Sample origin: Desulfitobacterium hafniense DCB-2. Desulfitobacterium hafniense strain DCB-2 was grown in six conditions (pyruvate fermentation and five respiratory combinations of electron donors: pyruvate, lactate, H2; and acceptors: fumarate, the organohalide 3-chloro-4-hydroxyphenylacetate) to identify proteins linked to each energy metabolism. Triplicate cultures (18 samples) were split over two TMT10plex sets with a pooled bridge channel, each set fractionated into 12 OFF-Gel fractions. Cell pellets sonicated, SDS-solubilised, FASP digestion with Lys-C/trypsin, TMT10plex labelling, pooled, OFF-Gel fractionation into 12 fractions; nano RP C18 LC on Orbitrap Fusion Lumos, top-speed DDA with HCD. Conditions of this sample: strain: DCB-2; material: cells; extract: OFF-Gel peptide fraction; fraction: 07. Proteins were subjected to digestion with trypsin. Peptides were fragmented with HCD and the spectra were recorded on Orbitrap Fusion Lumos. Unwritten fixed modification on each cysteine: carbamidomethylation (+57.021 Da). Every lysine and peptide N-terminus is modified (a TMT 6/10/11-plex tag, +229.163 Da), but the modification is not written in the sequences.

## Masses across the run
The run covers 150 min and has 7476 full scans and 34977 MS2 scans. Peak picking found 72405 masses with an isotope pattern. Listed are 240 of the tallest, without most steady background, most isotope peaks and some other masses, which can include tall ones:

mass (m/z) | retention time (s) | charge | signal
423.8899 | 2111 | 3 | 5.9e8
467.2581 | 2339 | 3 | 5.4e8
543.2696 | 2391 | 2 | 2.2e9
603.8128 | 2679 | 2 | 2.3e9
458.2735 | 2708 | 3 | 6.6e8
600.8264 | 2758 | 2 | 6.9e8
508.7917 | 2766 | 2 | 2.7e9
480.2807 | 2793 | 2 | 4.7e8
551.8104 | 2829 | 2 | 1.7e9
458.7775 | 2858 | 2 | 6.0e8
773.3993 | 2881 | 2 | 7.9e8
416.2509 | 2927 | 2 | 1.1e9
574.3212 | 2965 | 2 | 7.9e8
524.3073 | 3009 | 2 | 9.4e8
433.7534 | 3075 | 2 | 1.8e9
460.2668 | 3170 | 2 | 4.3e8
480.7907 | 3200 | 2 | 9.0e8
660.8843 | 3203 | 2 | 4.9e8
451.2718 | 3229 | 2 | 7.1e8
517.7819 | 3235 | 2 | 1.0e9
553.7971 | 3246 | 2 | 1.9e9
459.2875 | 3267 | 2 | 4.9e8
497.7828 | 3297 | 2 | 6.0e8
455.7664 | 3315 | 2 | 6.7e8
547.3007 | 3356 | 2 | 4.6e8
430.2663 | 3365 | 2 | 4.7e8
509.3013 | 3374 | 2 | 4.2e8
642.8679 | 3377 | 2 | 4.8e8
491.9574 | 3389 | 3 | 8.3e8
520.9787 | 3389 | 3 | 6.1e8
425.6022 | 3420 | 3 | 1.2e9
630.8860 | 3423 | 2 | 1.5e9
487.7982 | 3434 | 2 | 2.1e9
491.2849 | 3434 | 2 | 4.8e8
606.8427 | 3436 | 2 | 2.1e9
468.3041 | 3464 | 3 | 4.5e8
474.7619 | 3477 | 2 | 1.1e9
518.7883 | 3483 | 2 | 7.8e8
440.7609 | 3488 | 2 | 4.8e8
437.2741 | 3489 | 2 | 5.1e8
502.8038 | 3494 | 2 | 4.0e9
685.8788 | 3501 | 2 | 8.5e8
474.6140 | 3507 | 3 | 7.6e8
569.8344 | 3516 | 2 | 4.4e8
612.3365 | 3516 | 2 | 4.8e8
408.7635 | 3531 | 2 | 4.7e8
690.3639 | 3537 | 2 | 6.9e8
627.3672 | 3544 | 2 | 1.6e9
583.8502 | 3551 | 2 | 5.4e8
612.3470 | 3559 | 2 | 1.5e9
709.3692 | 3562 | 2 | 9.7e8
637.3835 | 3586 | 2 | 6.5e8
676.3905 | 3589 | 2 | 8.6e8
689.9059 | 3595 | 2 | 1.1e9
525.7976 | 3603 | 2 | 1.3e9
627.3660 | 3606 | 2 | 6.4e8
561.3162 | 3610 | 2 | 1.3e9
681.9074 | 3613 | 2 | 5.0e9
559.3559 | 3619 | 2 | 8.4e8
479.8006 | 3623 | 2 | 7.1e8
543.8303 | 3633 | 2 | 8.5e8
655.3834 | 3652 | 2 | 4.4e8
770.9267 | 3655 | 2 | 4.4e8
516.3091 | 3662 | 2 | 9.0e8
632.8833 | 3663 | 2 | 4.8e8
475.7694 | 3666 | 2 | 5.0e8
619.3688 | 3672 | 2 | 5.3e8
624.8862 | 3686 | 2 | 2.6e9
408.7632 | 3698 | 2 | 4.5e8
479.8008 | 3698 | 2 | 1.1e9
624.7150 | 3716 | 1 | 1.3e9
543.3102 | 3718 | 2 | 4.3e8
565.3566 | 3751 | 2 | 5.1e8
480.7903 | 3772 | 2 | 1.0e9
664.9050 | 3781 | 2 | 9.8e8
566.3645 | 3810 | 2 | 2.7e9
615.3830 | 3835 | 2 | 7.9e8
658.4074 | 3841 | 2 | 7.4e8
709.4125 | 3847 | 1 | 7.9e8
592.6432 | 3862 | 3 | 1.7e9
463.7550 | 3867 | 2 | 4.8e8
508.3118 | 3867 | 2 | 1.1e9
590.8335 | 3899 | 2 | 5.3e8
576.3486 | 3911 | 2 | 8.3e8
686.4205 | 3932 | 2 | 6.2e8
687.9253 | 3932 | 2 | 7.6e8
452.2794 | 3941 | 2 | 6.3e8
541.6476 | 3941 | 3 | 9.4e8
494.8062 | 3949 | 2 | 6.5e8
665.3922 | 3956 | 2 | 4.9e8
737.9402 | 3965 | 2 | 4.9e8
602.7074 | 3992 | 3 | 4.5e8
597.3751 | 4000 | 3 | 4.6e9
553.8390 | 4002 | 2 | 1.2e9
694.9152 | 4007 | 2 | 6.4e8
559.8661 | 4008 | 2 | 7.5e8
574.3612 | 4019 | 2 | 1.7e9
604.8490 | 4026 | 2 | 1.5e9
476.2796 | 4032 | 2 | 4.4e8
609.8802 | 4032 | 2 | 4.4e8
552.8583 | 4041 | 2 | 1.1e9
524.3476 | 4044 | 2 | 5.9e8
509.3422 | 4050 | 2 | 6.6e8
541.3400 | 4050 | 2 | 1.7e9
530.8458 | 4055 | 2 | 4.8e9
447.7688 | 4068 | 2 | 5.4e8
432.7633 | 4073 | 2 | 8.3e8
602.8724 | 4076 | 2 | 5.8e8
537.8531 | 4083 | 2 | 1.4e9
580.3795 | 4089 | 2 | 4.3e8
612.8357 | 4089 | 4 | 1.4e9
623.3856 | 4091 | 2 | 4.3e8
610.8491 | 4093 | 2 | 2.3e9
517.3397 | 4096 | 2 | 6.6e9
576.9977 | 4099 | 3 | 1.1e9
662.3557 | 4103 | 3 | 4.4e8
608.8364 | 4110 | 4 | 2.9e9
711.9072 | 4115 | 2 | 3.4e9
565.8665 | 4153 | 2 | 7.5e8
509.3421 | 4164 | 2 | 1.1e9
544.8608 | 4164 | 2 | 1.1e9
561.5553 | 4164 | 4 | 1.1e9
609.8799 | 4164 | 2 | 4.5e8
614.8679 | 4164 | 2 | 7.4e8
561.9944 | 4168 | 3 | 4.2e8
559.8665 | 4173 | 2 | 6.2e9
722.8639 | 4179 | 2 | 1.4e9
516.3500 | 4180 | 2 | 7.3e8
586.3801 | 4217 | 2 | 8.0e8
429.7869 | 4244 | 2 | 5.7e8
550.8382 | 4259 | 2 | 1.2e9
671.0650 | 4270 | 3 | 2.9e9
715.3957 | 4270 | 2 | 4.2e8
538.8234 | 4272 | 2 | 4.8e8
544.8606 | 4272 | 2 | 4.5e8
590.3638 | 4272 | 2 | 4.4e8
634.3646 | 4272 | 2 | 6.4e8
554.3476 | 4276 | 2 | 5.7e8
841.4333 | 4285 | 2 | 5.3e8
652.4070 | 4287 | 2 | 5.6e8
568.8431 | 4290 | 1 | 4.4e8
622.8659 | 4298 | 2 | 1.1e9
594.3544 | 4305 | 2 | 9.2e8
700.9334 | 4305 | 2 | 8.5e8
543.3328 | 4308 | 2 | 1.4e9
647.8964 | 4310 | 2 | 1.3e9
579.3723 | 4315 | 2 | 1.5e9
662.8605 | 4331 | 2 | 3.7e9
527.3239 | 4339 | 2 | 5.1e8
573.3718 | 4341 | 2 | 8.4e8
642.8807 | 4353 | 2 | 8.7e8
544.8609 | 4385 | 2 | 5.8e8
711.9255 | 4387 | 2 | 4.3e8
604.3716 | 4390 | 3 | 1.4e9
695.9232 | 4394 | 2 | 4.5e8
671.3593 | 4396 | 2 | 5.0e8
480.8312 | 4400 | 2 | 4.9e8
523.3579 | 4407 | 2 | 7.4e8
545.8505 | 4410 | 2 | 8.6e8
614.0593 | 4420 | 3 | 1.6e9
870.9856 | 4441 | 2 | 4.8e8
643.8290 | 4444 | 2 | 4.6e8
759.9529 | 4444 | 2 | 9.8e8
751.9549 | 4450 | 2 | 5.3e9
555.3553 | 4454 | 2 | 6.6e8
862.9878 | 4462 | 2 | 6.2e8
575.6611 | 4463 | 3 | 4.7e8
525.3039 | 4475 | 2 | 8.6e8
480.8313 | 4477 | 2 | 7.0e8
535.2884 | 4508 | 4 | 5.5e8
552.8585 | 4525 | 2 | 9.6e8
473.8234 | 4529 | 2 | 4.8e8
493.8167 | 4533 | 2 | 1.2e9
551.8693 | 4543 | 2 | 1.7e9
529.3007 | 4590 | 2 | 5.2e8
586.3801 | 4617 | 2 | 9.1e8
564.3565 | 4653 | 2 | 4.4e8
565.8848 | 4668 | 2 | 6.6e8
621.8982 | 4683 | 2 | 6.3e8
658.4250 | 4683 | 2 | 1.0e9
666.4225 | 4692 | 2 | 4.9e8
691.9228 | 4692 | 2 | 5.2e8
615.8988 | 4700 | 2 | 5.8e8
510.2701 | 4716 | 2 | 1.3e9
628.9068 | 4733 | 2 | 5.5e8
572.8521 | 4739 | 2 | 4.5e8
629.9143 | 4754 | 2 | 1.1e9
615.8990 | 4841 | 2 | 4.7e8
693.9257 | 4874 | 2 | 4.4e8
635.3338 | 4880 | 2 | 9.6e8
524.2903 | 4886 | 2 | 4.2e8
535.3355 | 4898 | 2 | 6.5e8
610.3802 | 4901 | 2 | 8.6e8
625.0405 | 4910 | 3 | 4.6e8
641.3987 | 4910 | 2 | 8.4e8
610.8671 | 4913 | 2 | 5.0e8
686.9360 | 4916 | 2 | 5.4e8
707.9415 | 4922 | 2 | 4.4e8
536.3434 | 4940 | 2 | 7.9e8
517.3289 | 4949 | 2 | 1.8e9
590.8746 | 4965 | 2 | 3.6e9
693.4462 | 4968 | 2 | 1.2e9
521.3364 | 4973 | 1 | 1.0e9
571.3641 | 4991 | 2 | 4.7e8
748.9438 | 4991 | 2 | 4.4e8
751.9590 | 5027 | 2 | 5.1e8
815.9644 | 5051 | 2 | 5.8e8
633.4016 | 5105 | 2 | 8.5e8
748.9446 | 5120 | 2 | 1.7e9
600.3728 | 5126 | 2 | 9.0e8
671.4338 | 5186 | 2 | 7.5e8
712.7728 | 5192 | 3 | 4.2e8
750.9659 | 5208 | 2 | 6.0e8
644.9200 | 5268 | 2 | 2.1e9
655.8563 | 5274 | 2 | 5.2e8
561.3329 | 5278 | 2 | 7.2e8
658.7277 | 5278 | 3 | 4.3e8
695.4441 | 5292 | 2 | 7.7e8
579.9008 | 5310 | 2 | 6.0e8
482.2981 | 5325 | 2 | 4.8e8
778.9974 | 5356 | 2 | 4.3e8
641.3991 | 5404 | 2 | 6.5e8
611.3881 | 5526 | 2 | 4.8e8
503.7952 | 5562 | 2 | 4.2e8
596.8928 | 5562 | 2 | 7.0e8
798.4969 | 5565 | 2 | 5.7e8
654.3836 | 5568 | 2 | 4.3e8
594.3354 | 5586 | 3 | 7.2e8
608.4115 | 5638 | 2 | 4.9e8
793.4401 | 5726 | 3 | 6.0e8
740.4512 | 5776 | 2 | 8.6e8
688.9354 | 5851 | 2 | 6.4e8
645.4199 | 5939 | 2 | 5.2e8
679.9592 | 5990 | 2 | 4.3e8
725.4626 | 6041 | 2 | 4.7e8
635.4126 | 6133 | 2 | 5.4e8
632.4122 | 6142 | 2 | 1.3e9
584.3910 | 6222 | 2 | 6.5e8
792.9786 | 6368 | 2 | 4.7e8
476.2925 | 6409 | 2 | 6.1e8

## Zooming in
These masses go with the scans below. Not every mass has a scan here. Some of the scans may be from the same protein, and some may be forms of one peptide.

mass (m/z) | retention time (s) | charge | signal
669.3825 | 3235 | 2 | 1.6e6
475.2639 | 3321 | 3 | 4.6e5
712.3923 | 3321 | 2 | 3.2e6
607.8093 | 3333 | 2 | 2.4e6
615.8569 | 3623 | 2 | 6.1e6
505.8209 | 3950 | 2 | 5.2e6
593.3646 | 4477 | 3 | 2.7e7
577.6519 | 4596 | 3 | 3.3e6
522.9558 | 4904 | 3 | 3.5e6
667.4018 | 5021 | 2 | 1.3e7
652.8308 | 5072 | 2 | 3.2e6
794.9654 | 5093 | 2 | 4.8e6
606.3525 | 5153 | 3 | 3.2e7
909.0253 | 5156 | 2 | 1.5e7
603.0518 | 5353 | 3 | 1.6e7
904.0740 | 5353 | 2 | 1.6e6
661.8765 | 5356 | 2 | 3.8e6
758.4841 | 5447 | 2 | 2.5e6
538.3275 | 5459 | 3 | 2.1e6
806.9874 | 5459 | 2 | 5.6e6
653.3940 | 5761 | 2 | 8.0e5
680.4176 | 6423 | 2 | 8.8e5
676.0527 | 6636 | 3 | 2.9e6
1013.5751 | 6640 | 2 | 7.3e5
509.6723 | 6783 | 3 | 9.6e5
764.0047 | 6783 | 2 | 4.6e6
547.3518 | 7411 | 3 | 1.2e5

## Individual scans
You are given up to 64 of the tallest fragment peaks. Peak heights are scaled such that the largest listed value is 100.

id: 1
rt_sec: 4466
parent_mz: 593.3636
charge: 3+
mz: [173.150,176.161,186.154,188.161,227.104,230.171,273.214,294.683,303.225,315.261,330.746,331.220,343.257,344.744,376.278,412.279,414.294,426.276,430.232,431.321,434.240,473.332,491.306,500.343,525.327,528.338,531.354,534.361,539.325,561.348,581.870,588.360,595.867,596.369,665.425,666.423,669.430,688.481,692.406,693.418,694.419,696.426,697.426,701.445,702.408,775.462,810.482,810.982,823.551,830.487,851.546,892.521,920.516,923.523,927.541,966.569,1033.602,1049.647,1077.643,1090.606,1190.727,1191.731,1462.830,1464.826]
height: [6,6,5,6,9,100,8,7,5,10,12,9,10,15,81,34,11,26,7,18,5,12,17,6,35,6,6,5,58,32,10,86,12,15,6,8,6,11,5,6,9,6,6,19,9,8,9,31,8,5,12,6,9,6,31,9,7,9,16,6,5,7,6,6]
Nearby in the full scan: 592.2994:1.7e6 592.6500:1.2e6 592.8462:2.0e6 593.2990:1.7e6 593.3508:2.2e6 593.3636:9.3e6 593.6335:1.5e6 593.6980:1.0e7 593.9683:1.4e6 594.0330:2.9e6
Fragment annotation:
* 376.278 = y1 +K
* 491.306 = y2 +D
* 588.360 = y3 +P
* 294.683 = y3++
* 701.445 = y4 +L
* 830.487 = y5 +E
* 927.541 = y6 +P
* 1090.606 = y7 +Y
* 331.220 = b1 +T
* 688.481 = b2 +K
* 344.744 = b2++
* 851.546 = b3 +Y
* 426.276 = b3++
* 1077.643 = b5 +PE
* 539.325 = b5++
* 1190.727 = b6 +L
* 595.867 = b6++
* 303.225 = a1
* 823.551 = a3
* 1049.647 = a5
* 227.104 = internal PE
* 230.171 = tag ion
* 596.369 = b6++ iso1
* 1191.731 = b6 iso1
First choice: TKYPELPDK (99%)
Protein: ATPase associated with various cellular activities AAA_5 (Dhaf_4082, B8FT75)

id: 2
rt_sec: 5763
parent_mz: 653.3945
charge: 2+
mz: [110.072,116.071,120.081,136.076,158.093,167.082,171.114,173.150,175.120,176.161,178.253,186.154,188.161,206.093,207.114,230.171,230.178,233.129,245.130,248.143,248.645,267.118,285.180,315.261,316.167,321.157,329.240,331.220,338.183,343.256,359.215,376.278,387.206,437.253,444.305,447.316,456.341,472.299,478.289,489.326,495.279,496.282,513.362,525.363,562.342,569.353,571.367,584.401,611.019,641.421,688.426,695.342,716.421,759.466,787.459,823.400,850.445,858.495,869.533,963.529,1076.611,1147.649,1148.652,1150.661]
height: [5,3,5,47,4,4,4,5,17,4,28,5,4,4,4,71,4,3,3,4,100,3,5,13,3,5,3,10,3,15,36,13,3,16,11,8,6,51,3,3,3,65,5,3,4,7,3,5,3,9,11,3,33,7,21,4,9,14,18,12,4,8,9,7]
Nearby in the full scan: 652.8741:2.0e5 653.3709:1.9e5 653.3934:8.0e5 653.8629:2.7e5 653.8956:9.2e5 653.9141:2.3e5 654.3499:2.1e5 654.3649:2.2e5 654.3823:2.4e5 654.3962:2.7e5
Fragment annotation:
* 175.120 = y1 +R
* 338.183 = y2 +Y
* 437.253 = y3 +V
* 850.445 = y8
* 963.529 = y9 +L
* 343.256 = b1 +I
* 456.341 = b2 +L
* 513.362 = b3 +G
* 584.401 = b4 +A
* 641.421 = b5 +G
* 869.533 = b7 +LD
* 158.093 = y1-NH3
* 321.157 = y2-NH3
* 315.261 = a1
* 136.076 = immonium Y
* 230.171 = tag ion
First choice: ILGAGLDVYR (99%)
Protein: D-isomer specific 2-hydroxyacid dehydrogenase NAD-binding (Dhaf_1980, B8FRA5)

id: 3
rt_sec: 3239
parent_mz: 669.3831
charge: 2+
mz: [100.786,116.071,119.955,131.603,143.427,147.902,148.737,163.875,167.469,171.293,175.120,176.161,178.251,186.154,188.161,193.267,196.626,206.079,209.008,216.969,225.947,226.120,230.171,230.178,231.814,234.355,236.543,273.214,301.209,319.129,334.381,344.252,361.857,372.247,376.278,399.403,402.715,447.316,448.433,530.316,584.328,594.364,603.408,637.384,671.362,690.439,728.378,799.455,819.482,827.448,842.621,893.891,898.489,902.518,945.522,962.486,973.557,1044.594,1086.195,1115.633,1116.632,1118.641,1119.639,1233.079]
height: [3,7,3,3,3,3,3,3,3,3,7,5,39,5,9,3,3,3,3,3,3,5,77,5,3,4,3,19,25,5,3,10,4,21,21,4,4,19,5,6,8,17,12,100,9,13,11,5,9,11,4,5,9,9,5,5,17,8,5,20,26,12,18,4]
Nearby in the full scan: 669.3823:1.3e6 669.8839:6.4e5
Fragment annotation:
* 376.278 = y1 +K
* 447.316 = y2 +A
* 603.408 = y4 +GV
* 690.439 = y5 +S
* 819.482 = y6 +E
* 301.209 = b1 +A
* 372.247 = b2 +A
* 962.486 = b8
* 902.518 = y7-CH4SO
* 973.557 = y8-CH4SO
* 584.328 = b4-CH4SO
* 671.362 = b5-CH4SO
* 728.378 = b6-CH4SO
* 827.448 = b7-CH4SO
* 898.489 = b8-CH4SO
* 273.214 = a1
* 344.252 = a2
* 637.384 = p-CH4SO++
* 230.171 = tag ion
First choice: AAM[Oxidation]ESGVAK (95%)
Protein: Malate dehydrogenase (Oxaloacetate-decarboxylating) (NADP(+)) (Dhaf_0902, B8FY78)

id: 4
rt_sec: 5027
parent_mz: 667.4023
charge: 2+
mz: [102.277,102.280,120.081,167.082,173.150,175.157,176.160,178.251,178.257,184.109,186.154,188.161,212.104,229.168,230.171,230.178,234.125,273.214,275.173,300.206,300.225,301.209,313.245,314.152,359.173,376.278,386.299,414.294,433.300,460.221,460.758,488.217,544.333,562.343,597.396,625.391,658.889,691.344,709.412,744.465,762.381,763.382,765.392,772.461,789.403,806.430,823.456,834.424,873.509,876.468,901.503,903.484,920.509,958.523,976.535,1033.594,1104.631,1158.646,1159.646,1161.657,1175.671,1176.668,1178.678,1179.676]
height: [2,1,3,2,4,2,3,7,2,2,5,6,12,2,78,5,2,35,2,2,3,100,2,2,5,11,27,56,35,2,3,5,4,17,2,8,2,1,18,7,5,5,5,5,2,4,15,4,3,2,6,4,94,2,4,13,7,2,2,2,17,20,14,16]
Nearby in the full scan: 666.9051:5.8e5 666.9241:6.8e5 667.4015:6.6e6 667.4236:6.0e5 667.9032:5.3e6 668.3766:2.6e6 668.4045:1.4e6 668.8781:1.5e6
Fragment annotation:
* 376.278 = y1 +K
* 433.300 = y2 +G
* 562.343 = y3 +E
* 709.412 = y4 +F
* 823.456 = y5 +N
* 920.509 = y6 +P
* 460.758 = y6++
* 1033.594 = y7 +L
* 301.209 = b1 +A
* 414.294 = b2 +L
* 625.391 = b4 +PN
* 772.461 = b5 +F
* 901.503 = b6 +E
* 958.523 = b7 +G
* 544.333 = y3-H2O
* 806.430 = y5-NH3
* 903.484 = y6-NH3
* 273.214 = a1
* 386.299 = a2
* 597.396 = a4
* 744.465 = a5
* 873.509 = a6
* 658.889 = p-NH3++
* 184.109 = internal PN-CO
* 212.104 = internal PN
* 359.173 = internal PNF
* 488.217 = internal PNFE
* 120.081 = immonium F
* 230.171 = tag ion
First choice: ALPNFEGK (99%)
Protein: RNA polymerase, sigma-24 subunit, ECF subfamily (Dhaf_2838, B8FXE3)

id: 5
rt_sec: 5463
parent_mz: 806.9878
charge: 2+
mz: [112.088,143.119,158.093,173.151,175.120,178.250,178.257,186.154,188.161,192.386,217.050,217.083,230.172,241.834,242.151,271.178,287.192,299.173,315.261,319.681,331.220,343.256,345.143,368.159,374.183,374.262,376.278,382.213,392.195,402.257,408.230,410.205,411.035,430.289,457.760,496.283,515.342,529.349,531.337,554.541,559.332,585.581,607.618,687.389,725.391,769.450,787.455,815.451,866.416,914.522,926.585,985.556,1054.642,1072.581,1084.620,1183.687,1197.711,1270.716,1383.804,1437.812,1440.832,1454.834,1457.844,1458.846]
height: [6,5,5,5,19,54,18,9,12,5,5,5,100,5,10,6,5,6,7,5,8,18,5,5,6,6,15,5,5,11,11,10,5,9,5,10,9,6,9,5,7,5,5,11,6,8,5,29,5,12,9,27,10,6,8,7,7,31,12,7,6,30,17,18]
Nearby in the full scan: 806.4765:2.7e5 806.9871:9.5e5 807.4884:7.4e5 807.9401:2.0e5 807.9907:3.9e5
Fragment annotation:
* 175.120 = y1 +R
* 529.349 = y4 +IQL
* 926.585 = y8
* 1054.642 = y9 +Q
* 1183.687 = y10 +E
* 1270.716 = y11 +S
* 343.256 = b1 +L
* 430.289 = b2 +S
* 559.332 = b3 +E
* 687.389 = b4 +Q
* 815.451 = b5 +Q
* 914.522 = b6 +V
* 985.556 = b7 +A
* 1084.620 = b8 +V
* 1197.711 = b9 +I
* 158.093 = y1-NH3
* 271.178 = y2-NH3
* 315.261 = a1
* 531.337 = a3
* 787.455 = a5
* 299.173 = internal QVA
* 345.143 = internal SEQ
* 112.088 = immonium R-NH3
* 230.172 = tag ion
First choice: LSEQQVAVIQLR (99%)
Protein: RNA polymerase, sigma-24 subunit, ECF subfamily (Dhaf_2838, B8FXE3)

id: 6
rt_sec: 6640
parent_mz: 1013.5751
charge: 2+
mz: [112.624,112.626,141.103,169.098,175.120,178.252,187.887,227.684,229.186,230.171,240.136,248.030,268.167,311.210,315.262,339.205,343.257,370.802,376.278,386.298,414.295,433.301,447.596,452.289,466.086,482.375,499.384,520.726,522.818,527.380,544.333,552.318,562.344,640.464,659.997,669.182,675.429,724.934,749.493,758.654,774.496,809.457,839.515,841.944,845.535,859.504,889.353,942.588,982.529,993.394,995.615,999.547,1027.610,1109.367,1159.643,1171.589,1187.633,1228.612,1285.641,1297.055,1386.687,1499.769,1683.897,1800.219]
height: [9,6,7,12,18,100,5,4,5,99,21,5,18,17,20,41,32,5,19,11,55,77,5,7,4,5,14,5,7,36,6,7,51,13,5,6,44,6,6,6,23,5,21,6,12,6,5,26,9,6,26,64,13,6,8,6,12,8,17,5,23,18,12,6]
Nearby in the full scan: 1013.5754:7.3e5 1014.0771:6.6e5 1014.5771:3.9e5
Fragment annotation:
* 175.120 = y1 +R
* 839.515 = y8
* 999.547 = y9 +C
* 1171.589 = y11 +GD
* 1228.612 = y12 +G
* 1285.641 = y13 +G
* 1386.687 = y14 +T
* 1499.769 = y15 +L
* 1683.897 = y17 +AI
* 343.257 = b1 +L
* 414.295 = b2 +A
* 527.380 = b3 +I
* 640.464 = b4 +L
* 1027.610 = b9
* 1187.633 = b10 +C
* 982.529 = y9-NH3
* 315.262 = a1
* 386.298 = a2
* 499.384 = a3
* 1159.643 = a10
* 268.167 = internal PGL
* 552.318 = internal PGLNAV
* 230.171 = tag ion
First choice: LAILTGGGDCPGLNAVIR (99%)
Protein: ATP-dependent 6-phosphofructokinase (pfkA, B8FUE2)

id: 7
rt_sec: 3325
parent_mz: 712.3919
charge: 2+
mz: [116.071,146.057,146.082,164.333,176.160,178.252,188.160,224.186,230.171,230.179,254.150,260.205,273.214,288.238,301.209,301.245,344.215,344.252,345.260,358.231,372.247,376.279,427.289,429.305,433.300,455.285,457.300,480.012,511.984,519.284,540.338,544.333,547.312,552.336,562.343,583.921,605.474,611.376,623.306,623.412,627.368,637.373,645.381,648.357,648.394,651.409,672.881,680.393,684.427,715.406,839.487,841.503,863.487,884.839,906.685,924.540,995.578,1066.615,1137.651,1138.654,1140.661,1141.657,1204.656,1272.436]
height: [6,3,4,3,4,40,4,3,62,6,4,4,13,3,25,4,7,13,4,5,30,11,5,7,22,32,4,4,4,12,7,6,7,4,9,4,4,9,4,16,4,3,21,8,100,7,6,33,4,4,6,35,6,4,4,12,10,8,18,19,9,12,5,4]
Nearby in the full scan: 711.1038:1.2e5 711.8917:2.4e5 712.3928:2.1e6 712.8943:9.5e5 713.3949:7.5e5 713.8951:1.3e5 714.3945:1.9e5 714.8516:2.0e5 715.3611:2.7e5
Fragment annotation:
* 376.279 = y1 +K
* 433.300 = y2 +G
* 562.343 = y3 +E
* 301.209 = b1 +A
* 372.247 = b2 +A
* 519.284 = b3 +M[Oxidation]
* 715.406 = b5 +PV
* 544.333 = y3-H2O
* 645.381 = y4-CH4SO
* 841.503 = y6-CH4SO
* 455.285 = b3-CH4SO
* 552.336 = b4-CH4SO
* 651.409 = b5-CH4SO
* 273.214 = a1
* 344.252 = a2
* 680.393 = p-CH4SO++
* 230.171 = tag ion
First choice: AAM[Oxidation]PVM[Oxidation]EGK (99%)
Protein: Malate dehydrogenase (Oxaloacetate-decarboxylating) (NADP(+)) (Dhaf_0902, B8FY78)

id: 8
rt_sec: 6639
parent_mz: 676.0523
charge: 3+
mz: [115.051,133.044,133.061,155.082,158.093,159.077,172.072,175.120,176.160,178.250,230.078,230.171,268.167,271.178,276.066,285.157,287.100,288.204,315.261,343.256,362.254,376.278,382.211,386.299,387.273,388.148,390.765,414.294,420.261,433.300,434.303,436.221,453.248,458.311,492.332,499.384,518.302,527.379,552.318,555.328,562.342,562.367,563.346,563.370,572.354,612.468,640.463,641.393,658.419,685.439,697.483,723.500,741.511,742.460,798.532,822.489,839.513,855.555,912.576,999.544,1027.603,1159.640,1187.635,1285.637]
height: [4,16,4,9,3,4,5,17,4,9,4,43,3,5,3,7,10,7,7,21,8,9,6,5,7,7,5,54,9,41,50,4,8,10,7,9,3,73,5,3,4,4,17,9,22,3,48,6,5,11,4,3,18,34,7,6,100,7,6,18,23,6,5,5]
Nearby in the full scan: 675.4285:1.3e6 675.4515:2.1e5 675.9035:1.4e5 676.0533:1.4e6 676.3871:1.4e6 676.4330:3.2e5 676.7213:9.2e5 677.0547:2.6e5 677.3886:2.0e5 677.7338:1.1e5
The same neutral mass as scan 6, in a different charge state and at about the same time. Recurring here: scan 6's b3, b4, b9, b10, y1, y8, y9 and y13.
Fragment annotation:
* 175.120 = y1 +R
* 288.204 = y2 +I
* 387.273 = y3 +V
* 458.311 = y4 +A
* 572.354 = y5 +N
* 685.439 = y6 +L
* 742.460 = y7 +G
* 839.513 = y8 +P
* 420.261 = y8++
* 999.544 = y9 +C
* 1285.637 = y13
* 343.256 = b1 +L
* 414.294 = b2 +A
* 527.379 = b3 +I
* 640.463 = b4 +L
* 741.511 = b5 +T
* 798.532 = b6 +G
* 855.555 = b7 +G
* 912.576 = b8 +G
* 1027.603 = b9 +D
* 1187.635 = b10 +C
* 158.093 = y1-NH3
* 271.178 = y2-NH3
* 555.328 = y5-NH3
* 822.489 = y8-NH3
* 723.500 = b5-H2O
* 315.261 = a1
* 386.299 = a2
* 499.384 = a3
* 612.468 = a4
* 1159.640 = a10
* 115.051 = internal GG
* 155.082 = internal PG
* 159.077 = internal TG
* 172.072 = internal GGG
* 230.078 = internal GGD
* 268.167 = internal PGL
* 276.066 = internal DC
* 285.157 = internal GLN
* 287.100 = internal GGGD
* 382.211 = internal PGLN
* 453.248 = internal PGLNA
* 552.318 = internal PGLNAV
* 133.044 = immonium C(cam)
* 230.171 = tag ion
First choice: LAILTGGGDCPGLNAVIR (99%)
Protein: ATP-dependent 6-phosphofructokinase (pfkA, B8FUE2)

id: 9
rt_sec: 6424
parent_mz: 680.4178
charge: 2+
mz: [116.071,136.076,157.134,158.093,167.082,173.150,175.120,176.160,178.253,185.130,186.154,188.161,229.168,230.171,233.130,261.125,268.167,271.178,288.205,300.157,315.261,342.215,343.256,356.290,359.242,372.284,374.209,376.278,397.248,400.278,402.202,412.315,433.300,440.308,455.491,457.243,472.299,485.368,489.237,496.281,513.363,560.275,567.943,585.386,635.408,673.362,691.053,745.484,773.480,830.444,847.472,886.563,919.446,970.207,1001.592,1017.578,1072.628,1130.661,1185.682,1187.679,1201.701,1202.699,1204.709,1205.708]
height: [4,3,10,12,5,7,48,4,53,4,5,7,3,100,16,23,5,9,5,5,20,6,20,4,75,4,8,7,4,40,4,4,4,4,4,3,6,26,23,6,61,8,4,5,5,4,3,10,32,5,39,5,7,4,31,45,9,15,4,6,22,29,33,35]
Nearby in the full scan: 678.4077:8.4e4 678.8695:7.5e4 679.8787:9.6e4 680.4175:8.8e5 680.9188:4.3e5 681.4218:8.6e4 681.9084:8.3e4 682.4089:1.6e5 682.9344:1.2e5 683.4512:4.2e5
Fragment annotation:
* 175.120 = y1 +R
* 288.205 = y2 +I
* 359.242 = y3 +A
* 847.472 = y7
* 1017.578 = y9 +GL
* 343.256 = b1 +I
* 400.278 = b2 +G
* 513.363 = b3 +L
* 773.480 = b5 +PY
* 886.563 = b6 +I
* 1001.592 = b7 +D
* 1072.628 = b8 +A
* 158.093 = y1-NH3
* 271.178 = y2-NH3
* 342.215 = y3-NH3
* 457.243 = y4-NH3
* 830.444 = y7-NH3
* 315.261 = a1
* 372.284 = a2
* 485.368 = a3
* 745.484 = a5
* 157.134 = internal AI-CO
* 185.130 = internal AI
* 233.130 = internal PY-CO
* 261.125 = internal PY
* 268.167 = internal GLP
* 300.157 = internal IDA
* 374.209 = internal LPY
* 489.237 = internal PYID
* 560.275 = internal PYIDA
* 673.362 = internal PYIDAI
* 136.076 = immonium Y
* 230.171 = tag ion
First choice: IGLPYIDAIR (99%)
Protein: DNA 3'-5' helicase (Dhaf_0673, B8FVV2)

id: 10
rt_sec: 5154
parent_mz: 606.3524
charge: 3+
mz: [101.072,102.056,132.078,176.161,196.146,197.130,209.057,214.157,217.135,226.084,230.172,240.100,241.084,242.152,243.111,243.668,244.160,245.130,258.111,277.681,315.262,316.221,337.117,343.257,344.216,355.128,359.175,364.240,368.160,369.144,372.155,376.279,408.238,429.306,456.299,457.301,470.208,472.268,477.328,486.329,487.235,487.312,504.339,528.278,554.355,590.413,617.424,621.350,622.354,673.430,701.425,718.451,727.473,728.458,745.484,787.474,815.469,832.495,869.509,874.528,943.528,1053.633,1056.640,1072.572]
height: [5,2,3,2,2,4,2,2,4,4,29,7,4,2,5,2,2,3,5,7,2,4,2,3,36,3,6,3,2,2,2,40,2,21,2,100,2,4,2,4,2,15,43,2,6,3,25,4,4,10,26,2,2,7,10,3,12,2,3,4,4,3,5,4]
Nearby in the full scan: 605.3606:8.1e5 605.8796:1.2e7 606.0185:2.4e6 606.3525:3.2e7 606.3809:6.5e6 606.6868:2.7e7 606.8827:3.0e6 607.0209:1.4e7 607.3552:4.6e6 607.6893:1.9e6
Fragment annotation:
* 376.279 = y1 +K
* 504.339 = y2 +Q
* 617.424 = y3 +L
* 745.484 = y4 +Q
* 874.528 = y5 +E
* 344.216 = b1 +N
* 457.301 = b2 +L
* 554.355 = b3 +P
* 701.425 = b4 +F
* 815.469 = b5 +N
* 943.528 = b6 +Q
* 1072.572 = b7 +E
* 486.329 = y2-H2O
* 487.312 = y2-NH3
* 244.160 = y2-NH3++
* 727.473 = y4-H2O
* 728.458 = y4-NH3
* 316.221 = a1
* 429.306 = a2
* 673.430 = a4
* 787.474 = a5
* 214.157 = internal QL-CO
* 217.135 = internal PF-CO
* 240.100 = internal QE-H2O
* 242.152 = internal QL
* 243.111 = internal NQ
* 245.130 = internal PF
* 258.111 = internal QE
* 359.175 = internal PFN
* 372.155 = internal NQE
* 487.235 = internal PFNQ
* 101.072 = immonium Q
* 102.056 = immonium E
* 230.172 = tag ion
First choice: NLPFNQEQLQK (99%)
Protein: Diaminopimelate decarboxylase (lysA, B8G0D4)

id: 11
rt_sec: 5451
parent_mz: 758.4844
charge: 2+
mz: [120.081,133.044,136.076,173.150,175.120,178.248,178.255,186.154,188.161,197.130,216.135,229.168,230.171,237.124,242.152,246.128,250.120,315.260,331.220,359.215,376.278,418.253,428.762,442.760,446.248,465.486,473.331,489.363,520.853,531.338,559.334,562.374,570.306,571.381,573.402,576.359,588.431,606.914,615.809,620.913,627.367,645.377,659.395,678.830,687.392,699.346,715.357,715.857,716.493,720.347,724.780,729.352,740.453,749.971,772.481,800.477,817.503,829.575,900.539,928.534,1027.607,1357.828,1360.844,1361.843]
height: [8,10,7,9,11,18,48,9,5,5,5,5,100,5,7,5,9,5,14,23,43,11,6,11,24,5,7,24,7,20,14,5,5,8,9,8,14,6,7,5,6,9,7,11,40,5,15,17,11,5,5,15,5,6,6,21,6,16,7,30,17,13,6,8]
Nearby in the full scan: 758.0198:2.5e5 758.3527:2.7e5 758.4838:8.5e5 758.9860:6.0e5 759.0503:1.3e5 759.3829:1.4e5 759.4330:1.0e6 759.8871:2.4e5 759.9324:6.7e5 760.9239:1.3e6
Fragment annotation:
* 376.278 = y1 +K
* 489.363 = y2 +I
* 588.431 = y3 +V
* 716.493 = y4 +Q
* 829.575 = y5 +L
* 359.215 = b1 +E
* 446.248 = b2 +S
* 559.334 = b3 +L
* 687.392 = b4 +Q
* 800.477 = b5 +L
* 928.534 = b6 +Q
* 1027.607 = b7 +V
* 331.220 = a1
* 418.253 = a2
* 531.338 = a3
* 659.395 = a4
* 772.481 = a5
* 900.539 = a6
* 749.971 = p-NH3++
* 230.171 = tag ion
First choice: ESLQLQVIK (99%)
Protein: DNA 3'-5' helicase (Dhaf_0673, B8FVV2)

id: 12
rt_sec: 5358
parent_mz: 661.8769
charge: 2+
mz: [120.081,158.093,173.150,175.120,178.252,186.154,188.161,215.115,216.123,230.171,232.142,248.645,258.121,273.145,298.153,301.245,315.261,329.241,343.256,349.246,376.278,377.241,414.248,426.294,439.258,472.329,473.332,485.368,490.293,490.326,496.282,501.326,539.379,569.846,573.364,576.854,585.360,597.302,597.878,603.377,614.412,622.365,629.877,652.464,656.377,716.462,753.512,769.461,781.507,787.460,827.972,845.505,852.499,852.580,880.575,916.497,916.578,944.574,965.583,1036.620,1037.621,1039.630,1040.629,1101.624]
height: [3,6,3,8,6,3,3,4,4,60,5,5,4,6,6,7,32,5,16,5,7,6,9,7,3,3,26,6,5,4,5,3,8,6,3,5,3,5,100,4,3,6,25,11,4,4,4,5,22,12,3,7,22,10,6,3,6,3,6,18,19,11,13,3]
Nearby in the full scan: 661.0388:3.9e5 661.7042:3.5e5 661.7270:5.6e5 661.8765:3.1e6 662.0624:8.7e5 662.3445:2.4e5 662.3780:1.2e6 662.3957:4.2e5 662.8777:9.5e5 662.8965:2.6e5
Fragment annotation:
* 175.120 = y1 +R
* 232.142 = y2 +G
* 343.256 = b1 +I
* 490.293 = b2 +M[Oxidation]
* 603.377 = b3 +I
* 716.462 = b4 +L
* 845.505 = b5 +E
* 944.574 = b6 +V
* 158.093 = y1-NH3
* 215.115 = y2-NH3
* 414.248 = y4-CH4SO
* 656.377 = y6-CH4SO
* 769.461 = y7-CH4SO
* 916.497 = y8-CH4SO
* 426.294 = b2-CH4SO
* 539.379 = b3-CH4SO
* 652.464 = b4-CH4SO
* 781.507 = b5-CH4SO
* 880.575 = b6-CH4SO
* 315.261 = a1
* 916.578 = a6
* 629.877 = p-CH4SO++
* 230.171 = tag ion
First choice: IM[Oxidation]ILEVM[Oxidation]GR (99%)
Protein: ATP-dependent 6-phosphofructokinase (pfkA, B8FUE2)

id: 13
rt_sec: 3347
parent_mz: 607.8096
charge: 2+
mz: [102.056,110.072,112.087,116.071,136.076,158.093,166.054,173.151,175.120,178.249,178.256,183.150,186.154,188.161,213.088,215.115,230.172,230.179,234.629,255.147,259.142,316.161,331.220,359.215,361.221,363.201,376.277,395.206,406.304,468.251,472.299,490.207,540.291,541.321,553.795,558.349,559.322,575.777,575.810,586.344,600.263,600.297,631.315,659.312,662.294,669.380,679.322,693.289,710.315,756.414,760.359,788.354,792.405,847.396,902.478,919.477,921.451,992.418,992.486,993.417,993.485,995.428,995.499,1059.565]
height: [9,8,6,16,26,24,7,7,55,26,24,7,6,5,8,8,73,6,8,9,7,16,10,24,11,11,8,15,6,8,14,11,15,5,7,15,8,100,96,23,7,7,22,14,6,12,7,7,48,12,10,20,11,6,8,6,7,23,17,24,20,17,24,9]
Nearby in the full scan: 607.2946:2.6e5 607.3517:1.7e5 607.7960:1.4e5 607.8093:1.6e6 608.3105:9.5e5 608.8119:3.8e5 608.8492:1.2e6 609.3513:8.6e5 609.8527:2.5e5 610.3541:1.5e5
Fragment annotation:
* 175.120 = y1 +R
* 395.206 = y3 +YG
* 359.215 = b1 +E
* 472.299 = b2 +L
* 586.344 = b3 +N
* 158.093 = y1-NH3
* 215.115 = y2-NH3
* 679.322 = y6-CH4SO
* 792.405 = y7-CH4SO
* 669.380 = b4-CH4SO
* 756.414 = b5-CH4SO
* 919.477 = b6-CH4SO
* 331.220 = a1
* 558.349 = a3
* 575.810 = p-CH4SO++
* 102.056 = immonium E
* 112.087 = immonium R-NH3
* 136.076 = immonium Y
* 230.172 = tag ion
First choice: ELNM[Oxidation]SYGR (95%)
Protein: DNA 3'-5' helicase (Dhaf_0673, B8FVV2)

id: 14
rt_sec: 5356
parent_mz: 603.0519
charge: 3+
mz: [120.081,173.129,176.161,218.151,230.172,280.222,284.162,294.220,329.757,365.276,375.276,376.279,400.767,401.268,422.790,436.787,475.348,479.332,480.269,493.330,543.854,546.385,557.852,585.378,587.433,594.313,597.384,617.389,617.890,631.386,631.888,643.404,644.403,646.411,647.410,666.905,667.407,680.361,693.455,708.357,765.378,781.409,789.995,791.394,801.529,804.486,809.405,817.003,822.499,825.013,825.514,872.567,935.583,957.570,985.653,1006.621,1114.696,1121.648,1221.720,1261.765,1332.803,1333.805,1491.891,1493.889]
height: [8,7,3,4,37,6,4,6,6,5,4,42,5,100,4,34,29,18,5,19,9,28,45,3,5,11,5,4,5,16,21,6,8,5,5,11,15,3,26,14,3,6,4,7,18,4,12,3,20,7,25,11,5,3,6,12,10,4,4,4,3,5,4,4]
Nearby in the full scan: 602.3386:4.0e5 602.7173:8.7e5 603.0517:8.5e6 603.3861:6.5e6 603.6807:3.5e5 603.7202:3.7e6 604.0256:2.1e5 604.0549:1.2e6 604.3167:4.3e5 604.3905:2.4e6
Fragment annotation:
* 376.279 = y1 +K
* 475.348 = y2 +V
* 546.385 = y3 +A
* 693.455 = y4 +F
* 822.499 = y5 +E
* 935.583 = y6 +I
* 1006.621 = y7 +A
* 1121.648 = y8 +D
* 587.433 = b1 +K
* 294.220 = b1++
* 801.529 = b3 +VD
* 401.268 = b3++
* 872.567 = b4 +A
* 436.787 = b4++
* 985.653 = b5 +I
* 493.330 = b5++
* 1114.696 = b6 +E
* 557.852 = b6++
* 1261.765 = b7 +F
* 631.386 = b7++
* 1332.803 = b8 +A
* 666.905 = b8++
* 804.486 = y5-H2O
* 120.081 = immonium F
* 230.172 = tag ion
* 631.888 = b7++ iso1
* 667.407 = b8++ iso1
* 1333.805 = b8 iso1
First choice: KVDAIEFAVK (99%)
Protein: Putative pyruvate, phosphate dikinase regulatory protein (Dhaf_4252, B8FUI8) (or a close relative)

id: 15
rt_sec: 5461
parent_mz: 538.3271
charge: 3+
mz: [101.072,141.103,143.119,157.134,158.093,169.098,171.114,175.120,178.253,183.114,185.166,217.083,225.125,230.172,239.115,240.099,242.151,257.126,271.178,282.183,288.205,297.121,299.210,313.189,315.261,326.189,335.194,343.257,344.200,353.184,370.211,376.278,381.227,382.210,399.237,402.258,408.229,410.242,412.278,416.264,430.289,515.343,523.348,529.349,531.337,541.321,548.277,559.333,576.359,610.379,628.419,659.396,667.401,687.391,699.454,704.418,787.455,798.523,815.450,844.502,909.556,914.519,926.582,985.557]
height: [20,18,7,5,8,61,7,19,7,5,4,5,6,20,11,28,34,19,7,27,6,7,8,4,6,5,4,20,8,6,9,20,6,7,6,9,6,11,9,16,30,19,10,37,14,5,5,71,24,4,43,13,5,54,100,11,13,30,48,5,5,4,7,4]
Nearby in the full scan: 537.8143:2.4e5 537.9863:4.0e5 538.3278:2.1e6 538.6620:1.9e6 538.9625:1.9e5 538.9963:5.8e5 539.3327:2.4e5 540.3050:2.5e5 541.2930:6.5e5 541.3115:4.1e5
Same neutral mass as scan 5, in a different charge state and at about the same time. The peaks in common include that scan's b3, b4, b5, b6, b7, y1, y4 and y8.
Fragment annotation:
* 175.120 = y1 +R
* 288.205 = y2 +L
* 416.264 = y3 +Q
* 529.349 = y4 +I
* 628.419 = y5 +V
* 699.454 = y6 +A
* 798.523 = y7 +V
* 926.582 = y8 +Q
* 343.257 = b1 +L
* 430.289 = b2 +S
* 559.333 = b3 +E
* 687.391 = b4 +Q
* 815.450 = b5 +Q
* 914.519 = b6 +V
* 985.557 = b7 +A
* 158.093 = y1-NH3
* 271.178 = y2-NH3
* 399.237 = y3-NH3
* 909.556 = y8-NH3
* 412.278 = b2-H2O
* 541.321 = b3-H2O
* 315.261 = a1
* 531.337 = a3
* 659.396 = a4
* 787.455 = a5
* 143.119 = internal VA-CO
* 171.114 = internal VA
* 217.083 = internal SE
* 242.151 = internal IQ
* 257.126 = internal QQ
* 101.072 = immonium Q
* 230.172 = tag ion
First choice: LSEQQVAVIQLR (99%)
Protein: RNA polymerase, sigma-24 subunit, ECF subfamily (Dhaf_2838, B8FXE3)

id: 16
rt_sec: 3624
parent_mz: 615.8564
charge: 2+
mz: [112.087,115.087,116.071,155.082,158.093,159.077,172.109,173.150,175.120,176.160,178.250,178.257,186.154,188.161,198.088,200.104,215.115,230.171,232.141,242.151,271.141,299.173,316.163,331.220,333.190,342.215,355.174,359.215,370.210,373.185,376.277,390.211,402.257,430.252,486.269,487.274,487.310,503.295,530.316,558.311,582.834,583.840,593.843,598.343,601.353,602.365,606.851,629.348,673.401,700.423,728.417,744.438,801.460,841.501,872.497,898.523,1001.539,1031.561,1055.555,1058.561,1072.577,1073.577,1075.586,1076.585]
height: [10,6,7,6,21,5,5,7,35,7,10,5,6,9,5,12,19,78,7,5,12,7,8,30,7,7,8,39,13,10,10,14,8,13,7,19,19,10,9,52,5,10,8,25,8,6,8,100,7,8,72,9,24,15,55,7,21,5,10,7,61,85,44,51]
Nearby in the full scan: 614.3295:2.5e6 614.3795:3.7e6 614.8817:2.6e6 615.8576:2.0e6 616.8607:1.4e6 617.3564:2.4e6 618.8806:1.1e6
Fragment annotation:
* 175.120 = y1 +R
* 232.141 = y2 +G
* 333.190 = y3 +T
* 390.211 = y4 +G
* 503.295 = y5 +I
* 602.365 = y6 +V
* 673.401 = y7 +A
* 744.438 = y8 +A
* 801.460 = y9 +G
* 872.497 = y10 +A
* 359.215 = b1 +E
* 430.252 = b2 +A
* 487.274 = b3 +G
* 558.311 = b4 +A
* 629.348 = b5 +A
* 728.417 = b6 +V
* 841.501 = b7 +I
* 898.523 = b8 +G
* 158.093 = y1-NH3
* 215.115 = y2-NH3
* 316.163 = y3-NH3
* 373.185 = y4-NH3
* 486.269 = y5-NH3
* 331.220 = a1
* 402.257 = a2
* 530.316 = a4
* 601.353 = a5
* 700.423 = a6
* 606.851 = p-H2O++
* 159.077 = internal GT
* 200.104 = internal AGA
* 242.151 = internal AAV
* 271.141 = internal AGAA
* 299.173 = internal GAAV
* 112.087 = immonium R-NH3
* 230.171 = tag ion
First choice: EAGAAVIGTGR (99%)
Protein: Malate dehydrogenase (Oxaloacetate-decarboxylating) (NADP(+)) (Dhaf_0902, B8FY78)

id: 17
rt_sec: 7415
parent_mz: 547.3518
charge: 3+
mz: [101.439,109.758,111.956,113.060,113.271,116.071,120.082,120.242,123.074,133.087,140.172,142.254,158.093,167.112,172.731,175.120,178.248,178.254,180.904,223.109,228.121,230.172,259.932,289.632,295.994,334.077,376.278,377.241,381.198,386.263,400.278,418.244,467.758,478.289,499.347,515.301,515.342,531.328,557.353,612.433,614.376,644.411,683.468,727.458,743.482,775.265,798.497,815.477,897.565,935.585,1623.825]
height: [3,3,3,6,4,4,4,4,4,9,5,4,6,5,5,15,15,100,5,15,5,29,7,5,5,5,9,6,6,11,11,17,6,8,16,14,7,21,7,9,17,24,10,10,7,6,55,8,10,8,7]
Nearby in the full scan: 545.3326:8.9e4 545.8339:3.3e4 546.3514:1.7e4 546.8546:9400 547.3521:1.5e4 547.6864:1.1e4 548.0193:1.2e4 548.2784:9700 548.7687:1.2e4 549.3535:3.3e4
Fragment annotation:
* 175.120 = y1 +R
* 418.244 = y4 +GVS
* 531.328 = y5 +I
* 644.411 = y6 +L
* 743.482 = y7 +V
* 386.263 = b2 +GV
* 499.347 = b3 +L
* 612.433 = b4 +L
* 683.468 = b5 +A
* 798.497 = b6 +D
* 897.565 = b7 +V
* 158.093 = y1-NH3
* 230.172 = tag ion
First choice: GVLLADVVLIGVSR (99%)
Protein: Putative pyruvate, phosphate dikinase regulatory protein (Dhaf_4252, B8FUI8) (or a close relative)

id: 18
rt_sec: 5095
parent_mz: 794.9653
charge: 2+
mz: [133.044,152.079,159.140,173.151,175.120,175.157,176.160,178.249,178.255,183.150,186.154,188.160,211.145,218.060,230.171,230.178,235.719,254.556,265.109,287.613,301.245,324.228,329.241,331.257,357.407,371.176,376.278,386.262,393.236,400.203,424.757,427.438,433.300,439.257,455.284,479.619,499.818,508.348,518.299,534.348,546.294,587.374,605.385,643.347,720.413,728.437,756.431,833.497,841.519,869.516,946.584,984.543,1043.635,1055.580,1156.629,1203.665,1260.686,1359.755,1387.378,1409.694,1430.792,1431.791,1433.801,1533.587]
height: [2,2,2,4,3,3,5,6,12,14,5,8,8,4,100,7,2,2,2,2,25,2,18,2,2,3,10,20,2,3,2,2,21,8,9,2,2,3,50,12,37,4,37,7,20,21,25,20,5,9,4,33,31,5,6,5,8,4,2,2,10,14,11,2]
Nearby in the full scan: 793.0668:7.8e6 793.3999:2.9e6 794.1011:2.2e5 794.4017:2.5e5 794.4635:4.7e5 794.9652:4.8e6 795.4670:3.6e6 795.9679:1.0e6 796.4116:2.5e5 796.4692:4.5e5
Fragment annotation:
* 376.278 = y1 +K
* 433.300 = y2 +G
* 534.348 = y3 +T
* 605.385 = y4 +A
* 720.413 = y5 +D
* 833.497 = y6 +I
* 946.584 = y7 +I
* 1043.635 = y8 +P
* 1203.665 = y9 +C
* 1260.686 = y10 +G
* 329.241 = b1 +V
* 386.262 = b2 +G
* 546.294 = b3 +C
* 643.347 = b4 +P
* 756.431 = b5 +I
* 869.516 = b6 +I
* 984.543 = b7 +D
* 1055.580 = b8 +A
* 1156.629 = b9 +T
* 587.374 = y4-H2O
* 301.245 = a1
* 518.299 = a3
* 728.437 = a5
* 841.519 = a6
* 183.150 = internal PI-CO
* 211.145 = internal PI
* 218.060 = internal GC
* 324.228 = internal PII
* 371.176 = internal CPI
* 439.257 = internal PIID
* 133.044 = immonium C(cam)
* 230.171 = tag ion
First choice: VGCPIIDATGK (99%)
Protein: Putative pyruvate, phosphate dikinase regulatory protein (Dhaf_4252, B8FUI8) (or a close relative)

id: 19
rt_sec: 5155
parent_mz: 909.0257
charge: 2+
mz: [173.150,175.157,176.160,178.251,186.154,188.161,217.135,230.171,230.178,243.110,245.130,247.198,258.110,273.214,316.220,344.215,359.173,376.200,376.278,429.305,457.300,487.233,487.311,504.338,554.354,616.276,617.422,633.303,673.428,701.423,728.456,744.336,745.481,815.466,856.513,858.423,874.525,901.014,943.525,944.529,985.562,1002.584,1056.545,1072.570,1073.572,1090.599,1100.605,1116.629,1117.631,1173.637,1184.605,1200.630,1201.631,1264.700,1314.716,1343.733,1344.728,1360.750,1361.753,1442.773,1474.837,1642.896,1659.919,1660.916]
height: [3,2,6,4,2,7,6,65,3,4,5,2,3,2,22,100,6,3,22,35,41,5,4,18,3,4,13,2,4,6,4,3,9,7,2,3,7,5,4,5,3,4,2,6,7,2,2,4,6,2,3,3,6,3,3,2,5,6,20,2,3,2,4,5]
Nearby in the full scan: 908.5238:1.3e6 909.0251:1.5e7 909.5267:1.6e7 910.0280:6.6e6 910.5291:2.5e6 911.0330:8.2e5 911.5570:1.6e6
The same neutral mass as scan 10, at another charge and at about the same time. Shared peaks include scan 10's b5, b6, b7, y1, y2, y3, y4 and y5.
Fragment annotation:
* 376.278 = y1 +K
* 504.338 = y2 +Q
* 617.422 = y3 +L
* 745.481 = y4 +Q
* 874.525 = y5 +E
* 1002.584 = y6 +Q
* 1116.629 = y7 +N
* 1360.750 = y9 +PF
* 344.215 = b1 +N
* 457.300 = b2 +L
* 554.354 = b3 +P
* 701.423 = b4 +F
* 815.466 = b5 +N
* 943.525 = b6 +Q
* 1072.570 = b7 +E
* 1200.630 = b8 +Q
* 487.311 = y2-NH3
* 728.456 = y4-NH3
* 856.513 = y5-H2O
* 985.562 = y6-NH3
* 1343.733 = y9-NH3
* 316.220 = a1
* 429.305 = a2
* 673.428 = a4
* 217.135 = internal PF-CO
* 243.110 = internal NQ
* 245.130 = internal PF
* 258.110 = internal QE
* 359.173 = internal PFN
* 487.233 = internal PFNQ
* 616.276 = internal PFNQE
* 744.336 = internal PFNQEQ
* 230.171 = tag ion
* 944.529 = b6 iso1
* 1073.572 = b7 iso1
First choice: NLPFNQEQLQK (99%)
Protein: Diaminopimelate decarboxylase (lysA, B8G0D4)

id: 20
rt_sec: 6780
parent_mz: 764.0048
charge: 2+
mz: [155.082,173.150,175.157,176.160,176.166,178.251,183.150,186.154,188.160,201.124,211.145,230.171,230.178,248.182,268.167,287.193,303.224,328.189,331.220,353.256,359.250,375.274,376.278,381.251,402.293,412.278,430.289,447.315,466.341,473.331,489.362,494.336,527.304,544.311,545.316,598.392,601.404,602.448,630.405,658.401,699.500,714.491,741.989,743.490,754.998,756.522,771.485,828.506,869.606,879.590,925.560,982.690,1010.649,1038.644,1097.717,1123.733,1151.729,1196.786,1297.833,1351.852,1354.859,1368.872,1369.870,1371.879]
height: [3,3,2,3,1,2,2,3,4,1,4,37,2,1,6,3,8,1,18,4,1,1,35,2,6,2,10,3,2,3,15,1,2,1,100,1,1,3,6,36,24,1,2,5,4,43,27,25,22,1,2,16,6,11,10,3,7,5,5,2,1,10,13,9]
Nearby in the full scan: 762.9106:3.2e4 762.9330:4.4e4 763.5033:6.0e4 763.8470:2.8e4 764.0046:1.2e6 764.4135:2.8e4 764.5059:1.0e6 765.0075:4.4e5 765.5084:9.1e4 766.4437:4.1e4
Fragment annotation:
* 376.278 = y1 +K
* 489.362 = y2 +I
* 602.448 = y3 +L
* 699.500 = y4 +P
* 756.522 = y5 +G
* 869.606 = y6 +L
* 982.690 = y7 +I
* 1097.717 = y8 +D
* 1196.786 = y9 +V
* 331.220 = b1 +T
* 430.289 = b2 +V
* 545.316 = b3 +D
* 658.401 = b4 +I
* 771.485 = b5 +L
* 828.506 = b6 +G
* 925.560 = b7 +P
* 1038.644 = b8 +L
* 1151.729 = b9 +I
* 359.250 = y1-NH3
* 412.278 = b2-H2O
* 527.304 = b3-H2O
* 303.224 = a1
* 402.293 = a2
* 630.405 = a4
* 743.490 = a5
* 1010.649 = a8
* 1123.733 = a9
* 754.998 = p-H2O++
* 155.082 = internal GP
* 183.150 = internal PL-CO
* 211.145 = internal PL
* 268.167 = internal LGP
* 328.189 = internal VDI
* 381.251 = internal ILGP
* 230.171 = tag ion
First choice: TVDILGPLIK (99%)
Protein: Putative pyruvate, phosphate dikinase regulatory protein (Dhaf_4252, B8FUI8) (or a close relative)

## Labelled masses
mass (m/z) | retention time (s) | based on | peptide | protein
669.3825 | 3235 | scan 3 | AAM[Oxidation]ESGVAK | Malate dehydrogenase (Oxaloacetate-decarboxylating) (NADP(+)) (B8FY78)
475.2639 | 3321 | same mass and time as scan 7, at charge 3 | AAM[Oxidation]PVM[Oxidation]EGK | Malate dehydrogenase (Oxaloacetate-decarboxylating) (NADP(+)) (B8FY78)
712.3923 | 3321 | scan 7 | AAM[Oxidation]PVM[Oxidation]EGK | Malate dehydrogenase (Oxaloacetate-decarboxylating) (NADP(+)) (B8FY78)
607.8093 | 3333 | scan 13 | ELNM[Oxidation]SYGR | DNA 3'-5' helicase (B8FVV2)
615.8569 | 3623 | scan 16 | EAGAAVIGTGR | Malate dehydrogenase (Oxaloacetate-decarboxylating) (NADP(+)) (B8FY78)
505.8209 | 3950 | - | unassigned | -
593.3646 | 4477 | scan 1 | TKYPELPDK | ATPase associated with various cellular activities AAA_5 (B8FT75)
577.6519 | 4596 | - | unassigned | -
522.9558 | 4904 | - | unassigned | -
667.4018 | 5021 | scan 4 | ALPNFEGK | RNA polymerase, sigma-24 subunit, ECF subfamily (B8FXE3)
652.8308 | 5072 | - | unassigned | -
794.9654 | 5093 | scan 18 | VGCPIIDATGK | Dhaf_4252 (or a close relative)
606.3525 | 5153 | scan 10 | NLPFNQEQLQK | lysA
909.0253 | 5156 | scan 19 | NLPFNQEQLQK | lysA
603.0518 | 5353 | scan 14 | KVDAIEFAVK | Dhaf_4252 (or a close relative)
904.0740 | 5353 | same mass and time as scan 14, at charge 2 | KVDAIEFAVK | Dhaf_4252 (or a close relative)
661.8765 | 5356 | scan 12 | IM[Oxidation]ILEVM[Oxidation]GR | pfkA
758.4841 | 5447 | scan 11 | ESLQLQVIK | DNA 3'-5' helicase (B8FVV2)
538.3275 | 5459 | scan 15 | LSEQQVAVIQLR | RNA polymerase, sigma-24 subunit, ECF subfamily (B8FXE3)
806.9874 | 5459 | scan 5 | LSEQQVAVIQLR | RNA polymerase, sigma-24 subunit, ECF subfamily (B8FXE3)
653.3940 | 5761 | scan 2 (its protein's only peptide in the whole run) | ILGAGLDVYR | D-isomer specific 2-hydroxyacid dehydrogenase NAD-binding (B8FRA5) (rests on one peptide)
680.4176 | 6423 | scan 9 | IGLPYIDAIR | DNA 3'-5' helicase (B8FVV2)
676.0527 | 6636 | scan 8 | LAILTGGGDCPGLNAVIR | pfkA
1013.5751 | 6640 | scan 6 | LAILTGGGDCPGLNAVIR | pfkA
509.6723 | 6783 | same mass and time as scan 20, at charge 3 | TVDILGPLIK | Dhaf_4252 (or a close relative)
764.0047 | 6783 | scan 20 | TVDILGPLIK | Dhaf_4252 (or a close relative)
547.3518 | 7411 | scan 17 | GVLLADVVLIGVSR | Dhaf_4252 (or a close relative)

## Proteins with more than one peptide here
- Scans 3, 7 and 16: 3 peptides of Malate dehydrogenase (Oxaloacetate-decarboxylating) (NADP(+)) (Dhaf_0902, B8FY78). These scans cover residues 83-91, 298-308 and 382-390 of its 411 residues.
- Scans 4, 5 and 15: 2 peptides of RNA polymerase, sigma-24 subunit, ECF subfamily (Dhaf_2838, B8FXE3). These scans cover residues 44-51 and 113-124 of its 169 residues.
- Scans 6, 8 and 12: 2 peptides of ATP-dependent 6-phosphofructokinase (pfkA, B8FUE2). These scans cover residues 18-35 and 188-196 of its 373 residues.
- Scans 9, 11 and 13: 3 peptides of DNA 3'-5' helicase (Dhaf_0673, B8FVV2). These scans cover residues 210-218, 391-398 and 607-616 of its 695 residues.
- Scans 14, 17, 18 and 20: 4 peptides of Putative pyruvate, phosphate dikinase regulatory protein (Dhaf_4252, B8FUI8). These scans cover residues 87-96, 123-132, 141-154 and 243-253 of its 273 residues. Each could also come from a close relative.